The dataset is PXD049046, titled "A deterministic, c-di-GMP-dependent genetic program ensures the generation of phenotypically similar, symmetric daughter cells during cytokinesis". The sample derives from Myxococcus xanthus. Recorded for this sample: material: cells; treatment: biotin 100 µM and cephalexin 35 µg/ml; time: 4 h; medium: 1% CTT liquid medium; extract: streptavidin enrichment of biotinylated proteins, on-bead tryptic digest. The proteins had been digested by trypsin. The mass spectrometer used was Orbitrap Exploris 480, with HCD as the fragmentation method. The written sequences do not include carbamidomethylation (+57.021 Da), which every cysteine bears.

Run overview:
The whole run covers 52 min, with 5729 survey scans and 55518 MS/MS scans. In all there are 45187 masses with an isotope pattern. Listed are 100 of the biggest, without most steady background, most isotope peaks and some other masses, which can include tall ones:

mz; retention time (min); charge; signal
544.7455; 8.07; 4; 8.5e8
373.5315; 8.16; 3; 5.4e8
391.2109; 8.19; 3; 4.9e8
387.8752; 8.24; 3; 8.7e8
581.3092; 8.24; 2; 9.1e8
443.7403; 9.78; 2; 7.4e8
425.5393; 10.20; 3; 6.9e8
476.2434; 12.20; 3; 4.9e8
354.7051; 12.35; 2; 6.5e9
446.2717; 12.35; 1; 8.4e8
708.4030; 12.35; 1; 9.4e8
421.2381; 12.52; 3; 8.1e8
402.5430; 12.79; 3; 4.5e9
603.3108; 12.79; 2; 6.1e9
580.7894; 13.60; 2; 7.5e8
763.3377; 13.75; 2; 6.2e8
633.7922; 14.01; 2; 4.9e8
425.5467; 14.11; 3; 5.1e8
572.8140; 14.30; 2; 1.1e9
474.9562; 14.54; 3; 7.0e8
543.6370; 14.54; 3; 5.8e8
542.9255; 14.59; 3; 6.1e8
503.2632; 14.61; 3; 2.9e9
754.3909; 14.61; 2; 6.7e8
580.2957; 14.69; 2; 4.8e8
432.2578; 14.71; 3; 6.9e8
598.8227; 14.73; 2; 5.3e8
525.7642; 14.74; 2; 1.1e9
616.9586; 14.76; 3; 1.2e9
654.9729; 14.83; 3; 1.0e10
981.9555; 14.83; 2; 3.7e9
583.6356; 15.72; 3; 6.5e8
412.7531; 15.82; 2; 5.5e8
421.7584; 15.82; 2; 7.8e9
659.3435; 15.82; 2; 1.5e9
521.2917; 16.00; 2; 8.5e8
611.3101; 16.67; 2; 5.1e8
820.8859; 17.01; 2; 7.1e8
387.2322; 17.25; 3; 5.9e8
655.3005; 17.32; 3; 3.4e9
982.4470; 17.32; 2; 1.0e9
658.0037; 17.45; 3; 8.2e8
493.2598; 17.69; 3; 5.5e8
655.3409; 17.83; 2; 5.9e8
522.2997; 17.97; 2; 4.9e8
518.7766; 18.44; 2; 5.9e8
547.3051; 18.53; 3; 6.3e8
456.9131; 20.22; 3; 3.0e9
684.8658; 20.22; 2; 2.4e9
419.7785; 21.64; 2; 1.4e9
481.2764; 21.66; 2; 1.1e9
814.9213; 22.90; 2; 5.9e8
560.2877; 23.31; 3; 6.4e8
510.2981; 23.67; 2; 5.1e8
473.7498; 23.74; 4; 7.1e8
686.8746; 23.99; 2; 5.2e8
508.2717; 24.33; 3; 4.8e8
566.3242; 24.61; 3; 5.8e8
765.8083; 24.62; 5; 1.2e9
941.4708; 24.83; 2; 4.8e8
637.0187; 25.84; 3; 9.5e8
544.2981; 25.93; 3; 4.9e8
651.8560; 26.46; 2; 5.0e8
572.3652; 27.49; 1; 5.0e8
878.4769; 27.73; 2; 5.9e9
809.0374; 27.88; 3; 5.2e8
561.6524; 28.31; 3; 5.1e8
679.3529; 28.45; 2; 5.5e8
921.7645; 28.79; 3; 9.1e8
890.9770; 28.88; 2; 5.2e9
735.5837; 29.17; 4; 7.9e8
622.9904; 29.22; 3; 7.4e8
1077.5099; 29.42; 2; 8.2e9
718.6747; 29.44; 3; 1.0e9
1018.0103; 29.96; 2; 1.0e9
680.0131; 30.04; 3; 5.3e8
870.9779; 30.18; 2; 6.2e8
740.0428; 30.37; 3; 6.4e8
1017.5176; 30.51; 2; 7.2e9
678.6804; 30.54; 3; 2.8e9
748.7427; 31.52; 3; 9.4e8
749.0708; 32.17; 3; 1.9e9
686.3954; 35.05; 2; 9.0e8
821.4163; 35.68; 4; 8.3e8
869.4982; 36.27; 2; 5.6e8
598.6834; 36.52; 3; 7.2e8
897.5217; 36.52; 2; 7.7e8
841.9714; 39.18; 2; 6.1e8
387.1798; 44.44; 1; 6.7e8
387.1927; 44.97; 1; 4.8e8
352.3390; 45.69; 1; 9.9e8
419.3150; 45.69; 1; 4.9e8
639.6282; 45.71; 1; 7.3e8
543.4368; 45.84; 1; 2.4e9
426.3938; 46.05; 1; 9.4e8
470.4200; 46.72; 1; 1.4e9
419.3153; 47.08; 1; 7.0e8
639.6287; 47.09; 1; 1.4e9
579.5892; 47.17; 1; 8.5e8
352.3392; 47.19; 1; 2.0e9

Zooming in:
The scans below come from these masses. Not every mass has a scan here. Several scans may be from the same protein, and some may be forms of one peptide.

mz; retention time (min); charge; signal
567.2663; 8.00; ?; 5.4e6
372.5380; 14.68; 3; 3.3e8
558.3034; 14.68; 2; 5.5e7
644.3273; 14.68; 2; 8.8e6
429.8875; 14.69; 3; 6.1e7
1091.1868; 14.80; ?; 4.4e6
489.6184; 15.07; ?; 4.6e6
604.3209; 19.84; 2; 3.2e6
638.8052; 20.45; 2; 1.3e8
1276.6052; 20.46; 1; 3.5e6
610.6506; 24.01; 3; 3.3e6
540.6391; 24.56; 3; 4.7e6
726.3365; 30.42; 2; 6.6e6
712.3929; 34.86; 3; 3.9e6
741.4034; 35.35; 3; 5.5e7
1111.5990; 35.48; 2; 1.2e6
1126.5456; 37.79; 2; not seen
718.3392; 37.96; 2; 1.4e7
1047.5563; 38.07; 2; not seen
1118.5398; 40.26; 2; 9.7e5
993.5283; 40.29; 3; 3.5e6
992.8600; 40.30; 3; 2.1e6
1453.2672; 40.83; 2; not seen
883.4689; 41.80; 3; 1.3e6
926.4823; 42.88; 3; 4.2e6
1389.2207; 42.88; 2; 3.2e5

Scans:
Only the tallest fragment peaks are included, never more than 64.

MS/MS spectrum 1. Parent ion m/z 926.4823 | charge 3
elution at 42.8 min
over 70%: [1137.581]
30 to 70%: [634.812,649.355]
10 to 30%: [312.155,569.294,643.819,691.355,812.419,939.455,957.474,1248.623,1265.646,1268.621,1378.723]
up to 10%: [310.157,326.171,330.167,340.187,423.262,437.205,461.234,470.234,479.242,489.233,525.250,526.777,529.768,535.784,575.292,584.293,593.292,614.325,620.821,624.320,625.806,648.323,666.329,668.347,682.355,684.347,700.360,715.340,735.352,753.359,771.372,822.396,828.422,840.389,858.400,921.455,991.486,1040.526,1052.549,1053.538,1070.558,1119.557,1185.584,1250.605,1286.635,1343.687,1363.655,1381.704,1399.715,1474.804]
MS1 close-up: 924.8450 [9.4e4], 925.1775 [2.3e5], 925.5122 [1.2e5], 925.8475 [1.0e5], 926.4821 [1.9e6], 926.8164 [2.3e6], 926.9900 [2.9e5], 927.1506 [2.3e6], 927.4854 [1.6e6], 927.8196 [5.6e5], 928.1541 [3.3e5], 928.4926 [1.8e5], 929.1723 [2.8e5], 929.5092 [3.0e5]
ID: EVTK[Biotin]SSVLDTILQPDLYPELYK, 85%
From: Myo-inositol-1-phosphate synthase (MXAN_0452, Q1DF51)
Explained peaks: 423.26: y3, 649.36: y5, 812.42: y6, 1040.53: y8, 1137.58: y9, 569.29: y9++, 1265.65: y10, 1378.72: y11, 330.17: b3, 684.35: b4, 771.37: b5, 858.40: b6, 957.47: b7, 479.24: b7++, 1070.56: b8, 535.78: b8++, 1185.58: b9, 593.29: b9++, 1286.64: b10, 643.82: b10++, 1399.72: b11, 700.36: b11++, 1248.62: y10-NH3, 624.32: y10-H2O++, 1474.80: y12-NH3, 312.16: b3-H2O, 666.33: b4-H2O, 753.36: b5-H2O, 840.39: b6-H2O, 939.46: b7-H2O, 470.23: b7-H2O++, 1052.55: b8-H2O, 1053.54: b8-NH3, 526.78: b8-H2O++, 584.29: b9-H2O++, 1268.62: b10-H2O, 634.81: b10-H2O++, 1381.70: b11-H2O, 691.36: b11-H2O++, 326.17: internal PDL, 340.19: internal PEL, 489.23: internal PDLY

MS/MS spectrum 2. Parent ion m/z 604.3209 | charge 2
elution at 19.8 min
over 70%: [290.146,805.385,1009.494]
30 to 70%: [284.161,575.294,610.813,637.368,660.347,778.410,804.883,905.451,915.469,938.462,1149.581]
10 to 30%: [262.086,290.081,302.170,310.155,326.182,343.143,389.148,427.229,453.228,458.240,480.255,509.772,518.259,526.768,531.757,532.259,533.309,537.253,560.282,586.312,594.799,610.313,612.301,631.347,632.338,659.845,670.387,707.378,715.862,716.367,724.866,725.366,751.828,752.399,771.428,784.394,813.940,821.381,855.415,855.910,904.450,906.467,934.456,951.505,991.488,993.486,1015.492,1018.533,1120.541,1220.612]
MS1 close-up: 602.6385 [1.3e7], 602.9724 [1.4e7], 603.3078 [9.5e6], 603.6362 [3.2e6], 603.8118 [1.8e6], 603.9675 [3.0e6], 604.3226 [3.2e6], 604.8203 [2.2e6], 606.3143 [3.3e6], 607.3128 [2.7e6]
ID: VVAGEDPITHLG, 99%
From: Myo-inositol-1-phosphate synthase (MXAN_0452, Q1DF51)
Explained peaks: 326.18: y3, 427.23: y4, 637.37: y6, 752.40: y7, 938.46: y9, 1009.49: y10, 991.49: y10-H2O

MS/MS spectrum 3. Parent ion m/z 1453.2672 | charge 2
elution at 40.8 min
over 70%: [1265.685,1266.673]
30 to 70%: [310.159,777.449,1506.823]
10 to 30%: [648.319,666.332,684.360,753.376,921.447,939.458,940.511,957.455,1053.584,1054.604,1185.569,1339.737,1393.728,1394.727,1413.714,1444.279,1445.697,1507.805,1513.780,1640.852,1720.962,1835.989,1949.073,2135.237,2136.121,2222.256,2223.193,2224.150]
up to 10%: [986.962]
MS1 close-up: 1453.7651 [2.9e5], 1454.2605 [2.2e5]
ID: EVTK[Biotin]SSVLDTILQPDLYPELYKK, 35%
From: Myo-inositol-1-phosphate synthase (MXAN_0452, Q1DF51), if the peptide is right
Explained peaks: 777.45: y6, 940.51: y7, 1053.58: y8, 1265.69: y10, 1393.73: y11, 1506.82: y12, 1720.96: y14, 1835.99: y15, 1949.07: y16, 957.46: b7, 1185.57: b9, 1640.85: b13, 666.33: b4-H2O, 939.46: b7-H2O, 1444.28: p-H2O++, 1394.73: y11 iso1

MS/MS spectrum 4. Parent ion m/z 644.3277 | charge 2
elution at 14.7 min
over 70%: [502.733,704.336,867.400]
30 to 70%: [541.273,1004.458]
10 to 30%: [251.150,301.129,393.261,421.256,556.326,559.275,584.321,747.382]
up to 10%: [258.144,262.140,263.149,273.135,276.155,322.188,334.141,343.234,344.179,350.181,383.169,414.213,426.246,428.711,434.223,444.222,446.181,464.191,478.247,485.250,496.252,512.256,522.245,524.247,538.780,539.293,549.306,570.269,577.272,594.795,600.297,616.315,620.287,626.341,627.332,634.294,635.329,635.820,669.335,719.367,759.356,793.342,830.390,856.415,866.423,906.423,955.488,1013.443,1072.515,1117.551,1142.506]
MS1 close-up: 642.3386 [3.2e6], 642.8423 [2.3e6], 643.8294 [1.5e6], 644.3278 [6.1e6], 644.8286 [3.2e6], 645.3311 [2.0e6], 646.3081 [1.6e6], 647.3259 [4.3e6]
ID: VAIHYYPPRGD, 99%
From: Myo-inositol-1-phosphate synthase (MXAN_0452, Q1DF51)
Explained peaks: 444.22: y4, 541.27: y5, 704.34: y6, 867.40: y7, 1004.46: y8, 502.73: y8++, 1117.55: y9, 559.28: y9++, 594.80: y10++, 421.26: b4, 584.32: b5, 747.38: b6, 524.25: y5-NH3, 393.26: a4, 556.33: a5, 635.33: p-H2O++, 635.82: p-NH3++, 251.15: internal IH, 273.14: internal HY-CO, 301.13: internal HY, 322.19: internal AIH, 414.21: internal IHY, 464.19: internal HYY, 485.25: internal AIHY

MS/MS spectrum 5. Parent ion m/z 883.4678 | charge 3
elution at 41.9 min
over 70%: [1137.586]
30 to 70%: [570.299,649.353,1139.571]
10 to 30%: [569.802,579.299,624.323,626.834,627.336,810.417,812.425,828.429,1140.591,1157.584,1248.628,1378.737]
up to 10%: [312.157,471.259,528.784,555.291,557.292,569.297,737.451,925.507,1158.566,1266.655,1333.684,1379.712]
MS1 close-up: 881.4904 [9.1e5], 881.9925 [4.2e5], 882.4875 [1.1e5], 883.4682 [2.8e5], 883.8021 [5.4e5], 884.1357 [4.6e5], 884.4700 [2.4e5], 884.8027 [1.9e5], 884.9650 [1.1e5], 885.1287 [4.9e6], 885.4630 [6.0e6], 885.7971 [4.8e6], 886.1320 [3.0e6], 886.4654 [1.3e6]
Compared with scan 1, this peptide measures about 129.04 Da lighter. Recurring here: scan 1's y5, y6, y9, y9++ and y11. Moved by the same mass, divided by the ion's charge: scan 1's b4 to 555.29 (b3 here), b7 to 828.43 (b6 here), b8++ to 471.26 (b7++ here), b9++ to 528.78 (b8++ here), b10 to 1157.58 (b9 here).
ID: VTK[Biotin]SSVLDTILQPDLYPELYK, 90%
From: Myo-inositol-1-phosphate synthase (MXAN_0452, Q1DF51)
Explained peaks: 649.35: y5, 812.43: y6, 925.51: y7, 1137.59: y9, 569.30: y9++, 1378.74: y11, 555.29: b3, 828.43: b6, 471.26: b7++, 528.78: b8++, 1157.58: b9, 579.30: b9++, 1248.63: y10-NH3, 1266.66: y20-NH3++, 624.32: b4-H2O, 810.42: b6-H2O, 1139.57: b9-H2O, 570.30: b9-H2O++, 626.83: b10-H2O++, 627.34: b10-NH3++

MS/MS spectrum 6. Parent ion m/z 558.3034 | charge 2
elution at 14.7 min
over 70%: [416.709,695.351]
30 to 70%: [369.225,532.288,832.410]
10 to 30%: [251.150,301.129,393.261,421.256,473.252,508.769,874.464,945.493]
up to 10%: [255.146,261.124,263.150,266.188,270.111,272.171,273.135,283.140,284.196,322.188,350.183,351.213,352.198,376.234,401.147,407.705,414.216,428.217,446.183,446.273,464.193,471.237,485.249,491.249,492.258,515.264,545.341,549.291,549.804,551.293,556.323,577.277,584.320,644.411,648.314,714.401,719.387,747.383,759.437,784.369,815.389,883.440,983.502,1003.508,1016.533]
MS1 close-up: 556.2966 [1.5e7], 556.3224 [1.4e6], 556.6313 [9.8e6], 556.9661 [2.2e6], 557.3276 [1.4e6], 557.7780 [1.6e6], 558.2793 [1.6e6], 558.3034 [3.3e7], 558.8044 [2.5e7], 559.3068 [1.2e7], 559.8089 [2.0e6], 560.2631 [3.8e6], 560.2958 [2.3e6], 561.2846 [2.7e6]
Relative to scan 4, the neutral mass is about 172.05 Da lighter. Recurring here: scan 4's b4, b5 and b6. Shifted by that mass: that scan's y4 to 272.17 (y2 here), y5 to 369.23 (y3 here), y6 to 532.29 (y4 here), y7 to 695.35 (y5 here), y8 to 832.41 (y6 here).
ID: VAIHYYPPR, 99%
From: Myo-inositol-1-phosphate synthase (MXAN_0452, Q1DF51)
Explained peaks: 272.17: y2, 369.23: y3, 532.29: y4, 695.35: y5, 832.41: y6, 416.71: y6++, 945.49: y7, 473.25: y7++, 1016.53: y8, 508.77: y8++, 284.20: b3, 421.26: b4, 584.32: b5, 747.38: b6, 255.15: y2-NH3, 351.21: y3-H2O, 352.20: y3-NH3, 515.26: y4-NH3, 815.39: y6-NH3, 266.19: b3-H2O, 393.26: a4, 556.32: a5, 719.39: a6, 251.15: internal IH, 261.12: internal YP, 273.14: internal HY-CO, 301.13: internal HY, 322.19: internal AIH, 414.22: internal IHY, 464.19: internal HYY, 485.25: internal AIHY, 577.28: internal IHYY
Further peaks fit a co-eluting peptide: IEDDVVVTAR [z=2] - 446.27: y4, 545.34: y5, 644.41: y6, 759.44: y7, 874.46: y8, 1003.51: y9

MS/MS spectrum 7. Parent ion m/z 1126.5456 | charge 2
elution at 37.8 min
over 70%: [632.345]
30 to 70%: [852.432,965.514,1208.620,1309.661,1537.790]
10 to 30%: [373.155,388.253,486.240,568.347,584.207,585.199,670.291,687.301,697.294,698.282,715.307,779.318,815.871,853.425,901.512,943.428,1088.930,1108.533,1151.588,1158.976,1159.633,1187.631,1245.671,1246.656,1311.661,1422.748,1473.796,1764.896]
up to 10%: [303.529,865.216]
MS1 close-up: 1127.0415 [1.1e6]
ID: EGWDNIDITGWLGYPM[Oxidation]QIK, 90%
From: Myo-inositol-1-phosphate synthase (MXAN_0452, Q1DF51)
Explained peaks: 388.25: y3, 632.35: y5, 852.43: y7, 965.51: y8, 1151.59: y9, 1208.62: y10, 1309.66: y11, 1422.75: y12, 1537.79: y13, 1764.90: y15, 373.16: b3, 715.31: b6, 943.43: b8, 568.35: y5-CH4SO, 901.51: y8-CH4SO, 1245.67: y11-CH4SO, 584.21: b5-H2O, 585.20: b5-NH3, 697.29: b6-H2O, 698.28: b6-NH3, 486.24: internal PM[Oxidation]QI

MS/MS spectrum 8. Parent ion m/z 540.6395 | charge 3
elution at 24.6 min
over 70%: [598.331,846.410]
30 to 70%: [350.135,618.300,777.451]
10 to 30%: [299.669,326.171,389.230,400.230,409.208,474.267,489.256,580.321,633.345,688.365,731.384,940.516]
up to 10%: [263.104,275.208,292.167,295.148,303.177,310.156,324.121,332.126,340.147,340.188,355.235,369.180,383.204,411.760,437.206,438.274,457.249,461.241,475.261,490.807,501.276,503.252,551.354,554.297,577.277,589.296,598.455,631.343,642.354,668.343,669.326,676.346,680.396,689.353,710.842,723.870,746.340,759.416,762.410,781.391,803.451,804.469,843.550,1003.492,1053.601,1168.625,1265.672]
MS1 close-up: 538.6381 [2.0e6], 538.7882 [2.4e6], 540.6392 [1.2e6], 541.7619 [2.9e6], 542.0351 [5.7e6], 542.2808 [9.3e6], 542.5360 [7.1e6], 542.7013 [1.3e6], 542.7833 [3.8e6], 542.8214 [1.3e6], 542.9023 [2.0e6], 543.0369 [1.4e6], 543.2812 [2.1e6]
ID: ILQPDLYPELYKK, 99%
From: Myo-inositol-1-phosphate synthase (MXAN_0452, Q1DF51)
Explained peaks: 275.21: y2, 438.27: y3, 551.35: y4, 777.45: y6, 389.23: y6++, 1053.60: y8, 1168.63: y9, 1265.67: y10, 633.35: y10++, 355.24: b3, 680.40: b6, 940.52: b8, 688.37: y11-H2O++, 326.17: internal PDL, 340.19: internal PEL, 503.25: internal LYPE, 631.34: internal PELYK

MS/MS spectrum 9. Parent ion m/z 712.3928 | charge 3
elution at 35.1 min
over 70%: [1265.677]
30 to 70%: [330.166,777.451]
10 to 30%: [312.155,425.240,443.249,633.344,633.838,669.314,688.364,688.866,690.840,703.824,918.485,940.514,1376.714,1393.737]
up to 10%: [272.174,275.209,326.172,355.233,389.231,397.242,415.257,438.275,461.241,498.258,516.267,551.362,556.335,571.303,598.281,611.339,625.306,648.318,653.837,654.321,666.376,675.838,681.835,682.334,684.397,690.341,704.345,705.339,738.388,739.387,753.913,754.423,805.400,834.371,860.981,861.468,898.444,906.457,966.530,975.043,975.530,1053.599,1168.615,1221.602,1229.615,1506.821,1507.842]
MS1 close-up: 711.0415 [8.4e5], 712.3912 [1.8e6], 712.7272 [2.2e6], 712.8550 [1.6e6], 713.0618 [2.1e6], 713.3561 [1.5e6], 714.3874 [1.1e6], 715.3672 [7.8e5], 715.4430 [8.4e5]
Compared with scan 8, this peptide measures about 515.26 Da heavier. Shared peaks include scan 8's y3, y4, y6, y6++, y8, y9, y10 and y10++.
ID: SVLDTILQPDLYPELYKK, 99%
From: Myo-inositol-1-phosphate synthase (MXAN_0452, Q1DF51)
Explained peaks: 275.21: y2, 438.28: y3, 551.36: y4, 777.45: y6, 389.23: y6++, 940.51: y7, 1053.60: y8, 1168.62: y9, 1265.68: y10, 633.34: y10++, 1393.74: y11, 1506.82: y12, 753.91: y12++, 860.98: y14++, 918.49: y15++, 975.04: y16++, 516.27: b5, 1376.71: y11-NH3, 688.36: y11-H2O++, 688.87: y11-NH3++, 966.53: y16-NH3++, 498.26: b5-H2O, 611.34: b6-H2O, 312.16: internal LDT-H2O, 326.17: internal PDL, 330.17: internal LDT, 355.23: internal ILQ, 443.25: internal LDTI

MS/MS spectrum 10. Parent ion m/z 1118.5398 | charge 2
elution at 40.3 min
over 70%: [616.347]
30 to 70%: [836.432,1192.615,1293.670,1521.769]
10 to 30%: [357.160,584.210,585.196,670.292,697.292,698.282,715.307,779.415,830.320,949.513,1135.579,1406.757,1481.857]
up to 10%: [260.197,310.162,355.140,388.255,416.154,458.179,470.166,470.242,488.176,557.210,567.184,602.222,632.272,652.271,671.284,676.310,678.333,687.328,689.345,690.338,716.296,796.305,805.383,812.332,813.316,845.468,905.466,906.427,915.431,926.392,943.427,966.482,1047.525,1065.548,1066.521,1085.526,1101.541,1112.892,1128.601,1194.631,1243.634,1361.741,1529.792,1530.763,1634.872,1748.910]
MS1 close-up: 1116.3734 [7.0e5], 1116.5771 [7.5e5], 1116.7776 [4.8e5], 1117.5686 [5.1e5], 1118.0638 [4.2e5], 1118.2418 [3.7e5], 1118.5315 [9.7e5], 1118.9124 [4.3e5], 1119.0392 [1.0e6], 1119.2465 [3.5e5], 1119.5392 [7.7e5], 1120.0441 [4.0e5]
Against scan 7, this peptide measures about 16.01 Da lighter. Shared peaks include that scan's b6, b8 and y3. Shifted by that mass: that scan's y5 to 616.35, y7 to 836.43, y8 to 949.51, y9 to 1135.58, y10 to 1192.62.
ID: EGWDNIDITGWLGYPMQIK, 99%
From: Myo-inositol-1-phosphate synthase (MXAN_0452, Q1DF51)
Explained peaks: 260.20: y2, 388.26: y3, 616.35: y5, 779.42: y6, 836.43: y7, 949.51: y8, 1135.58: y9, 1192.62: y10, 1293.67: y11, 1406.76: y12, 1521.77: y13, 1634.87: y14, 1748.91: y15, 488.18: b4, 602.22: b5, 715.31: b6, 830.32: b7, 943.43: b8, 355.14: b3-H2O, 470.17: b4-H2O, 584.21: b5-H2O, 585.20: b5-NH3, 697.29: b6-H2O, 698.28: b6-NH3, 812.33: b7-H2O, 813.32: b7-NH3, 926.39: b8-NH3, 357.16: internal PMQ, 416.15: internal WDN, 470.24: internal PMQI

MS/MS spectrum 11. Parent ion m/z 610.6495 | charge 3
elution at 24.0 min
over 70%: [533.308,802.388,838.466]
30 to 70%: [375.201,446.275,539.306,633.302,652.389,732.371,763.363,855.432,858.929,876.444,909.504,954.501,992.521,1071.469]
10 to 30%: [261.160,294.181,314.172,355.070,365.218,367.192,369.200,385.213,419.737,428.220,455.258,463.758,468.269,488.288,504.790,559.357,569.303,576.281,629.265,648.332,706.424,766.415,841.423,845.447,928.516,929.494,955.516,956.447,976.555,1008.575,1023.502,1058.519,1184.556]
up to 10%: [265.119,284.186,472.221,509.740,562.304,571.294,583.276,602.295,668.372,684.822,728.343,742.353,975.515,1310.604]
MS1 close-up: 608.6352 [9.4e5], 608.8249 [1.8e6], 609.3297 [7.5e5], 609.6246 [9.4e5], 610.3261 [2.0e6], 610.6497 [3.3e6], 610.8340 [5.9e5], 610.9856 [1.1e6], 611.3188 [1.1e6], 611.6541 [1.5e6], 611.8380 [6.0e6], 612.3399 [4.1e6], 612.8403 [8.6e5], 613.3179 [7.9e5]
ID: ILGNRDGEVLDDPAAFK, 99%
From: Myo-inositol-1-phosphate synthase (MXAN_0452, Q1DF51)
Explained peaks: 294.18: y2, 365.22: y3, 533.31: y5, 648.33: y6, 763.36: y7, 876.44: y8, 975.52: y9, 802.39: y15++, 858.93: y16++, 855.43: b8, 428.22: b8++, 954.50: b9

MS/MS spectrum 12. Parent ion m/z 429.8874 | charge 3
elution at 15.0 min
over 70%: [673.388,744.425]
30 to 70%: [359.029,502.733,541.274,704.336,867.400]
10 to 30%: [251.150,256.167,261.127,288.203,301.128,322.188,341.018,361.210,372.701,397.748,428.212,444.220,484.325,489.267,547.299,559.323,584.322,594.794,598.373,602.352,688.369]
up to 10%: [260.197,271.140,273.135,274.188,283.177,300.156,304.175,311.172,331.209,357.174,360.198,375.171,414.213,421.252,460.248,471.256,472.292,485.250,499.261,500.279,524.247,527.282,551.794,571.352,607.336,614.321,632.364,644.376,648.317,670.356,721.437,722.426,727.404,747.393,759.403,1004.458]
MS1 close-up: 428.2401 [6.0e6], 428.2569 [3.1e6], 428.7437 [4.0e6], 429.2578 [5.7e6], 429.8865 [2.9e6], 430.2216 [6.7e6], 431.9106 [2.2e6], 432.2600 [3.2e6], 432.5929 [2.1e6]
The same neutral mass as scan 4, in a different charge state and at about the same time. Shared peaks include that scan's b5, y4, y5, y6, y7, y8, y8++ and y10++.
ID: VAIHYYPPRGD, 99%
From: Myo-inositol-1-phosphate synthase (MXAN_0452, Q1DF51)
Explained peaks: 444.22: y4, 541.27: y5, 271.14: y5++, 704.34: y6, 867.40: y7, 1004.46: y8, 502.73: y8++, 594.79: y10++, 421.25: b4, 584.32: b5, 524.25: y5-NH3, 322.19: internal AIH, 414.21: internal IHY, 485.25: internal AIHY

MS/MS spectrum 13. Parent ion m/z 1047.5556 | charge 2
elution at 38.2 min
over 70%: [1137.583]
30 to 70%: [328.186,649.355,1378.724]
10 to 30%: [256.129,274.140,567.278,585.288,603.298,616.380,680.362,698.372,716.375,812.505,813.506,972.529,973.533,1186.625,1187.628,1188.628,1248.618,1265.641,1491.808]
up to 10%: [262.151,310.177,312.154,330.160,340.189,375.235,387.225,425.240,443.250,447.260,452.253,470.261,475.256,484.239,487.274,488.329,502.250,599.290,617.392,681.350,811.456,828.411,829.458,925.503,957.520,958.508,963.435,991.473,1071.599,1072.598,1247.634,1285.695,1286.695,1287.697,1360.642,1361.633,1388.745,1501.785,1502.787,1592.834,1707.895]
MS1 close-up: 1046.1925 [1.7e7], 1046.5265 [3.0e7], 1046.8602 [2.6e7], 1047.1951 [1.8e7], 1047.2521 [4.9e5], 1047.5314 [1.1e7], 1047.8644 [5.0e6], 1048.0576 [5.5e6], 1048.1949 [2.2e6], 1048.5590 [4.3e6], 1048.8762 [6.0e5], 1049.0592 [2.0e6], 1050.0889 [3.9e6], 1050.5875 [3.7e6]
Compared with scan 5, this peptide measures about 554.28 Da lighter. Recurring here: scan 5's y5, y7, y9 and y11. Shifted by that mass: that scan's b6 to 274.14 (b3 here), b9 to 603.30 (b6 here).
ID: SSVLDTILQPDLYPELYK, 99%
From: Myo-inositol-1-phosphate synthase (MXAN_0452, Q1DF51)
Explained peaks: 310.18: y2, 649.36: y5, 925.50: y7, 1137.58: y9, 1265.64: y10, 1378.72: y11, 1491.81: y12, 1707.90: y14, 274.14: b3, 387.23: b4, 502.25: b5, 603.30: b6, 716.38: b7, 829.46: b8, 957.52: b9, 1247.63: y10-H2O, 1248.62: y10-NH3, 681.35: y11-NH3++, 256.13: b3-H2O, 484.24: b5-H2O, 585.29: b6-H2O, 698.37: b7-H2O, 811.46: b8-H2O, 340.19: internal PEL, 443.25: internal LDTI
Further peaks fit a co-eluting peptide: IDVFPGSELNSNYSLNTVDVCPVGALLSR [z=3] - 262.15: y2, 328.19: b3, 375.24: y3, 475.26: b4, 616.38: y6, 972.53: y9, 1071.60: y10, 1186.63: y11, 1285.70: y12

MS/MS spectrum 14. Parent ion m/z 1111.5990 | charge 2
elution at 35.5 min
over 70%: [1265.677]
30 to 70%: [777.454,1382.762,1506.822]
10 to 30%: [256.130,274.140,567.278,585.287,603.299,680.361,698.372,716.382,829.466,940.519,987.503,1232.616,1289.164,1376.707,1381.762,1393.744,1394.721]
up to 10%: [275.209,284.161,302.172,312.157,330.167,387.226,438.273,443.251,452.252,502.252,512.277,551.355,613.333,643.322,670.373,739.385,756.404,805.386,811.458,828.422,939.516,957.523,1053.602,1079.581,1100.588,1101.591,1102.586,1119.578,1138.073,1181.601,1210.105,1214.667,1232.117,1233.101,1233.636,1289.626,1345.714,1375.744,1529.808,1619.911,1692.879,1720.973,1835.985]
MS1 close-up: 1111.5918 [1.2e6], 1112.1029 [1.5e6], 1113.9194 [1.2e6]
Relative to scan 9, the neutral mass is about 87.03 Da heavier. Shared peaks include scan 9's y3, y4, y6, y7, y8, y10, y11 and y12. Moved by the same mass: that scan's b5 to 603.30 (b6 here).
ID: SSVLDTILQPDLYPELYKK, 99%
From: Myo-inositol-1-phosphate synthase (MXAN_0452, Q1DF51)
Explained peaks: 275.21: y2, 438.27: y3, 551.36: y4, 777.45: y6, 940.52: y7, 1053.60: y8, 1265.68: y10, 1393.74: y11, 1506.82: y12, 1619.91: y13, 1720.97: y14, 1835.99: y15, 274.14: b3, 387.23: b4, 502.25: b5, 603.30: b6, 716.38: b7, 829.47: b8, 957.52: b9, 1375.74: y11-H2O, 1376.71: y11-NH3, 256.13: b3-H2O, 585.29: b6-H2O, 698.37: b7-H2O, 811.46: b8-H2O, 939.52: b9-H2O, 1102.59: p-H2O++, 312.16: internal LDT-H2O, 330.17: internal LDT, 443.25: internal LDTI

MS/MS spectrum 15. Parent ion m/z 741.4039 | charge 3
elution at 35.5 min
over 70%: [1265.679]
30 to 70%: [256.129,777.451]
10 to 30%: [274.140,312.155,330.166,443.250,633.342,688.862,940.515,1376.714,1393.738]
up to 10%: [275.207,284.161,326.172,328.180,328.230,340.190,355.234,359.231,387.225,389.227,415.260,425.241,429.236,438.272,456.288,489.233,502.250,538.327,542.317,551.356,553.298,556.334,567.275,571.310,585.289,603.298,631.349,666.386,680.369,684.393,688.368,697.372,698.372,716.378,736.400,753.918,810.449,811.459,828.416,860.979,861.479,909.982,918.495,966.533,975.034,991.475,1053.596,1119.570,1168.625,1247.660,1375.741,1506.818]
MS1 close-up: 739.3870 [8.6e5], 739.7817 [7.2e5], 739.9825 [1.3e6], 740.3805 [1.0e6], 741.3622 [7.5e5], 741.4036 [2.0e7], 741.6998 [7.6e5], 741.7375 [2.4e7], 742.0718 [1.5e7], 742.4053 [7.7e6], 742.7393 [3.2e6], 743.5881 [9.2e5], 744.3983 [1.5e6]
Same neutral mass as scan 14, at another charge and at about the same time. The peaks in common include scan 14's y3, y4, y6, y7, y8, y10, y11 and y12.
ID: SSVLDTILQPDLYPELYKK, 99%
From: Myo-inositol-1-phosphate synthase (MXAN_0452, Q1DF51)
Explained peaks: 275.21: y2, 438.27: y3, 551.36: y4, 777.45: y6, 389.23: y6++, 940.52: y7, 1053.60: y8, 1168.63: y9, 1265.68: y10, 633.34: y10++, 1393.74: y11, 697.37: y11++, 1506.82: y12, 753.92: y12++, 810.45: y13++, 860.98: y14++, 918.50: y15++, 975.03: y16++, 274.14: b3, 387.23: b4, 502.25: b5, 603.30: b6, 716.38: b7, 1247.66: y10-H2O, 1376.71: y11-NH3, 688.37: y11-H2O++, 688.86: y11-NH3++, 909.98: y15-NH3++, 256.13: b3-H2O, 585.29: b6-H2O, 698.37: b7-H2O, 811.46: b8-H2O, 359.23: a4, 312.16: internal LDT-H2O, 326.17: internal PDL, 330.17: internal LDT, 355.23: internal ILQ, 429.24: internal VLDT, 443.25: internal LDTI, 489.23: internal PDLY, 631.35: internal PELYK, 861.48: y14++ iso1

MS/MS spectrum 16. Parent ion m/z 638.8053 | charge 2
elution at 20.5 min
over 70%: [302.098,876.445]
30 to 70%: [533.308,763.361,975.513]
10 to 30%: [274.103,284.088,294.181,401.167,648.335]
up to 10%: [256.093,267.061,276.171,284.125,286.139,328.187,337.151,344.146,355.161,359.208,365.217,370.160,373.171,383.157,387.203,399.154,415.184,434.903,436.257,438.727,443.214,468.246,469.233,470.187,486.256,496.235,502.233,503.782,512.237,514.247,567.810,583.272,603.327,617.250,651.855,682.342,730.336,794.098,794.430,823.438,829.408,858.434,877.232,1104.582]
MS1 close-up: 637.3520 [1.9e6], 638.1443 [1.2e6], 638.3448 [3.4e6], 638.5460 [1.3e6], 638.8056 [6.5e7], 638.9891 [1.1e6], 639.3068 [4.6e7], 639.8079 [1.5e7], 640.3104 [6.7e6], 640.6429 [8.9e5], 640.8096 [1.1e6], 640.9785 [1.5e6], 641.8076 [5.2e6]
Against scan 11, the neutral mass is about 553.33 Da lighter. Recurring here: scan 11's y2, y3, y5, y6, y7, y8 and y9. Moved by the same mass: that scan's b8 to 302.10 (b3 here), b9 to 401.17 (b4 here).
ID: DGEVLDDPAAFK, 99%
From: Myo-inositol-1-phosphate synthase (MXAN_0452, Q1DF51)
Explained peaks: 294.18: y2, 365.22: y3, 436.26: y4, 533.31: y5, 648.34: y6, 763.36: y7, 876.45: y8, 438.73: y8++, 975.51: y9, 302.10: b3, 401.17: b4, 514.25: b5, 276.17: y2-H2O, 858.43: y8-H2O, 284.09: b3-H2O, 383.16: b4-H2O, 496.24: b5-H2O, 274.10: a3, 373.17: a4, 486.26: a5, 284.13: internal DPA, 286.14: internal GEV, 328.19: internal VLD, 344.15: internal LDD, 355.16: internal DPAA, 387.20: internal PAAF, 399.15: internal DDPA, 443.21: internal VLDD

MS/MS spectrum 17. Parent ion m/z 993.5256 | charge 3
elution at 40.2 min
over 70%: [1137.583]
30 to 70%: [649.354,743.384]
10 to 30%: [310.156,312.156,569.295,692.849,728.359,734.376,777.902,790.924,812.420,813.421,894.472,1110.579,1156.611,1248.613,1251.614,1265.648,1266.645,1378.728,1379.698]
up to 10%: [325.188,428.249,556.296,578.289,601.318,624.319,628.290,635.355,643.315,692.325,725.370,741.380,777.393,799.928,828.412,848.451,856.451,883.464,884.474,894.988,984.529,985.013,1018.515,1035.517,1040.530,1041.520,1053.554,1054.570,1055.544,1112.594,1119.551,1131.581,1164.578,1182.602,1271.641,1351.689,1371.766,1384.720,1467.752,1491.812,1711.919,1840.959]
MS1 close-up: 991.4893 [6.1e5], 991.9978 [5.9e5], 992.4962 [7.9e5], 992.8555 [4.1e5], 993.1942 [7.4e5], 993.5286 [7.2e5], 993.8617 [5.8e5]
ID: AKEVTK[Biotin]SSVLDTILQPDLYPELYK with an M+2 precursor, 75%
From: Myo-inositol-1-phosphate synthase (MXAN_0452, Q1DF51), if the peptide is right
Explained peaks: 649.35: y5, 325.19: y5++, 812.42: y6, 1040.53: y8, 1137.58: y9, 569.30: y9++, 1265.65: y10, 1378.73: y11, 1491.81: y12, 428.25: b4, 883.46: b6, 1156.61: b9, 635.36: b10++, 1384.72: b11, 692.85: b11++, 743.38: b12++, 799.93: b13++, 1711.92: b14, 1119.55: y9-H2O, 1248.61: y10-NH3, 624.32: y10-H2O++, 1266.65: y20-NH3++, 312.16: b3-NH3, 1467.75: b12-H2O, 734.38: b12-H2O++, 790.92: b13-H2O++, 813.42: y6 iso1, 884.47: b6 iso1

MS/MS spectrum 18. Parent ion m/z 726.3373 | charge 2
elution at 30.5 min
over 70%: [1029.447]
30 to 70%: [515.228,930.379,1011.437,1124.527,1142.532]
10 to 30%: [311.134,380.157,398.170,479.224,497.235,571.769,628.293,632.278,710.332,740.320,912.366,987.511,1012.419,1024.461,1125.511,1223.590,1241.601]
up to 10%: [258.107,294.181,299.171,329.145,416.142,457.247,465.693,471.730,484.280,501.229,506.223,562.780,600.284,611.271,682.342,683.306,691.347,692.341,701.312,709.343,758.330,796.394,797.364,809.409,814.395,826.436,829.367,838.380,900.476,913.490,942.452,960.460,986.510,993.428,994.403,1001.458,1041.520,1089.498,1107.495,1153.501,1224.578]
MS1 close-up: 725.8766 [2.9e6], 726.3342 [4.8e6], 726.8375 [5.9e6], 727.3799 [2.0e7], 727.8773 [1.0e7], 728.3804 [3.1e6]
ID: GIQEWM[Oxidation]SFYFK, 90%
From: Myo-inositol-1-phosphate synthase (MXAN_0452, Q1DF51)
Explained peaks: 294.18: y2, 457.25: y3, 691.35: y5, 838.38: y6, 1024.46: y7, 1153.50: y8, 299.17: b3, 960.46: y7-CH4SO, 1089.50: y8-CH4SO, 632.28: y9-H2O++

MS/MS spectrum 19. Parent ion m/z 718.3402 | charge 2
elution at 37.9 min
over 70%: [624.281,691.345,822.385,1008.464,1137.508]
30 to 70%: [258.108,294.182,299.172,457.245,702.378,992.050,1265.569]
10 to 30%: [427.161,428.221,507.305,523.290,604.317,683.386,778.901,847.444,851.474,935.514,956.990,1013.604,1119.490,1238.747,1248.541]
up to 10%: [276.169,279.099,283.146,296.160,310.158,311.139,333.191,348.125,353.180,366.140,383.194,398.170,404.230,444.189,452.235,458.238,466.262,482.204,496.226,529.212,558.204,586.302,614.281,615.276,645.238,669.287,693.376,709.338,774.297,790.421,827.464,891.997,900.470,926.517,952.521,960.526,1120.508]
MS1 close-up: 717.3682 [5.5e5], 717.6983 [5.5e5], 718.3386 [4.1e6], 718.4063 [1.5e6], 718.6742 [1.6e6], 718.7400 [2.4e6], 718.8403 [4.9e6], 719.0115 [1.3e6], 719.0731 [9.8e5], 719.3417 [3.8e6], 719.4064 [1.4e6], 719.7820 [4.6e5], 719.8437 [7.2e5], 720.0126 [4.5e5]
Compared with scan 18, the neutral mass is about 15.99 Da lighter. Shared peaks include that scan's b3, y2, y3 and y5. Shifted by that mass: scan 18's y6 to 822.39, y7 to 1008.46, y8 to 1137.51.
ID: GIQEWMSFYFK, 99%
From: Myo-inositol-1-phosphate synthase (MXAN_0452, Q1DF51)
Explained peaks: 294.18: y2, 457.25: y3, 604.32: y4, 691.35: y5, 822.39: y6, 1008.46: y7, 1137.51: y8, 1265.57: y9, 299.17: b3, 276.17: y2-H2O, 586.30: y4-H2O, 496.23: y7-NH3++, 1119.49: y8-H2O, 1248.54: y9-NH3, 624.28: y9-H2O++, 709.34: p-H2O++, 258.11: internal QE, 283.15: internal FY-CO, 311.14: internal FY, 398.17: internal SFY, 444.19: internal QEW, 529.21: internal MSFY
Further peaks fit a co-eluting peptide: YDSAPATDGSGTALGWTVAWK [z=3] - 279.10: b2, 333.19: y2, 404.23: y3, 790.42: y6, 847.44: y7, 960.53: y8

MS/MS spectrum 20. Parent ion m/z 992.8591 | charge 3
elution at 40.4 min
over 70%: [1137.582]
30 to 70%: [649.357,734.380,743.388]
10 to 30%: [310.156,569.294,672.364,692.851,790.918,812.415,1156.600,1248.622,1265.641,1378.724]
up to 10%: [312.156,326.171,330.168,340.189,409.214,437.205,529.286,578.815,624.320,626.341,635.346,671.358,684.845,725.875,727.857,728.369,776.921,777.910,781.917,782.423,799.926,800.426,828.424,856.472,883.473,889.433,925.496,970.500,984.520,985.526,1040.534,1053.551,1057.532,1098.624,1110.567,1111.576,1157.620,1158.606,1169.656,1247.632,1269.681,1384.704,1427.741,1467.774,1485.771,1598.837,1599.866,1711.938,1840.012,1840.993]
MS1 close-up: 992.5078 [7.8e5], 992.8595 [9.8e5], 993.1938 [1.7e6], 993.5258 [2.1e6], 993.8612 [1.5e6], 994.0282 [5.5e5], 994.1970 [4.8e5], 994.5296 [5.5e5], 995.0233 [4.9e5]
Compared with scan 1, this peptide measures about 199.13 Da heavier. The peaks in common include that scan's y5, y6, y8, y9, y9++, y10 and y11. Moved by the same mass, divided by the ion's charge: scan 1's b4 to 883.47 (b6 here), b5 to 970.50 (b7 here), b6 to 1057.53 (b8 here), b7 to 1156.60 (b9 here), b7++ to 578.82 (b9++ here).
ID: AKEVTK[Biotin]SSVLDTILQPDLYPELYK, 80%; or AK[Biotin]EVTKSSVLDTILQPDLYPELYK, 10%
The peaks do not settle the modification site.
From: Myo-inositol-1-phosphate synthase (MXAN_0452, Q1DF51)
Explained peaks (best match): 649.36: y5, 812.42: y6, 925.50: y7, 1040.53: y8, 1137.58: y9, 569.29: y9++, 1265.64: y10, 1378.72: y11, 883.47: b6, 970.50: b7, 1057.53: b8, 1156.60: b9, 578.82: b9++, 1269.68: b10, 635.35: b10++, 1384.70: b11, 692.85: b11++, 1485.77: b12, 743.39: b12++, 1598.84: b13, 799.93: b13++, 1711.94: b14, 856.47: b14++, 1840.01: b15, 1247.63: y10-H2O, 1248.62: y10-NH3, 624.32: y10-H2O++, 312.16: b3-NH3, 626.34: b10-H2O++, 1467.77: b12-H2O, 734.38: b12-H2O++, 790.92: b13-H2O++, 326.17: internal PDL, 330.17: internal EVT, 340.19: internal PEL, 800.43: b13++ iso1

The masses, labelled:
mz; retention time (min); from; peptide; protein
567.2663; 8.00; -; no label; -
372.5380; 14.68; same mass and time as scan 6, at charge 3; VAIHYYPPR; Myo-inositol-1-phosphate synthase (Q1DF51)
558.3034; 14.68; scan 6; VAIHYYPPR; Myo-inositol-1-phosphate synthase (Q1DF51)
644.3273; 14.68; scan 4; VAIHYYPPRGD; Myo-inositol-1-phosphate synthase (Q1DF51)
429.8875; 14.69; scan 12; VAIHYYPPRGD; Myo-inositol-1-phosphate synthase (Q1DF51)
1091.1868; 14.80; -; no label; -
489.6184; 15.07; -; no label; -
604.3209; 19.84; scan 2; VVAGEDPITHLG; Myo-inositol-1-phosphate synthase (Q1DF51)
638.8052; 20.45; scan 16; DGEVLDDPAAFK; Myo-inositol-1-phosphate synthase (Q1DF51)
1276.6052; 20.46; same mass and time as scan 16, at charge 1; DGEVLDDPAAFK; Myo-inositol-1-phosphate synthase (Q1DF51)
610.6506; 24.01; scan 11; ILGNRDGEVLDDPAAFK; Myo-inositol-1-phosphate synthase (Q1DF51)
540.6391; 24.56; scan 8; ILQPDLYPELYKK; Myo-inositol-1-phosphate synthase (Q1DF51)
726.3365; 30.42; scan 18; GIQEWM[Oxidation]SFYFK; Myo-inositol-1-phosphate synthase (Q1DF51)
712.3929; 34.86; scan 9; SVLDTILQPDLYPELYKK; Myo-inositol-1-phosphate synthase (Q1DF51)
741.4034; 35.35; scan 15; SSVLDTILQPDLYPELYKK; Myo-inositol-1-phosphate synthase (Q1DF51)
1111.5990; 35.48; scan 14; SSVLDTILQPDLYPELYKK; Myo-inositol-1-phosphate synthase (Q1DF51)
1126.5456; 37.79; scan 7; EGWDNIDITGWLGYPM[Oxidation]QIK; Myo-inositol-1-phosphate synthase (Q1DF51)
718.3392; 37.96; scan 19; GIQEWMSFYFK; Myo-inositol-1-phosphate synthase (Q1DF51)
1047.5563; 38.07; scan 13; SSVLDTILQPDLYPELYK; Myo-inositol-1-phosphate synthase (Q1DF51)
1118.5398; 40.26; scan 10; EGWDNIDITGWLGYPMQIK; Myo-inositol-1-phosphate synthase (Q1DF51)
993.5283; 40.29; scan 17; AKEVTK[Biotin]SSVLDTILQPDLYPELYK with an M+2 precursor (uncertain); Myo-inositol-1-phosphate synthase (Q1DF51), if the peptide is right
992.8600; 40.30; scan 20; AKEVTK[Biotin]SSVLDTILQPDLYPELYK (site uncertain); Myo-inositol-1-phosphate synthase (Q1DF51)
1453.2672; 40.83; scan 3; EVTK[Biotin]SSVLDTILQPDLYPELYKK (only a guess); Myo-inositol-1-phosphate synthase (Q1DF51), if the peptide is right
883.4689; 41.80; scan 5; VTK[Biotin]SSVLDTILQPDLYPELYK; Myo-inositol-1-phosphate synthase (Q1DF51)
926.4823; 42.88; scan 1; EVTK[Biotin]SSVLDTILQPDLYPELYK; Myo-inositol-1-phosphate synthase (Q1DF51)
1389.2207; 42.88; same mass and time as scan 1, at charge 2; EVTK[Biotin]SSVLDTILQPDLYPELYK; Myo-inositol-1-phosphate synthase (Q1DF51)

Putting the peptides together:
- Scans 1, 2, 4, 5, 6, 7, 8, 9, 10, 11, 12, 13, 14, 15, 16, 18, 19 and 20: 14 peptides of Myo-inositol-1-phosphate synthase (MXAN_0452, Q1DF51). These scans cover residues 275-316, 321-331, 334-352, 384-394 and 421-432 of its 444 residues. Scans 3 and 17 may belong here too.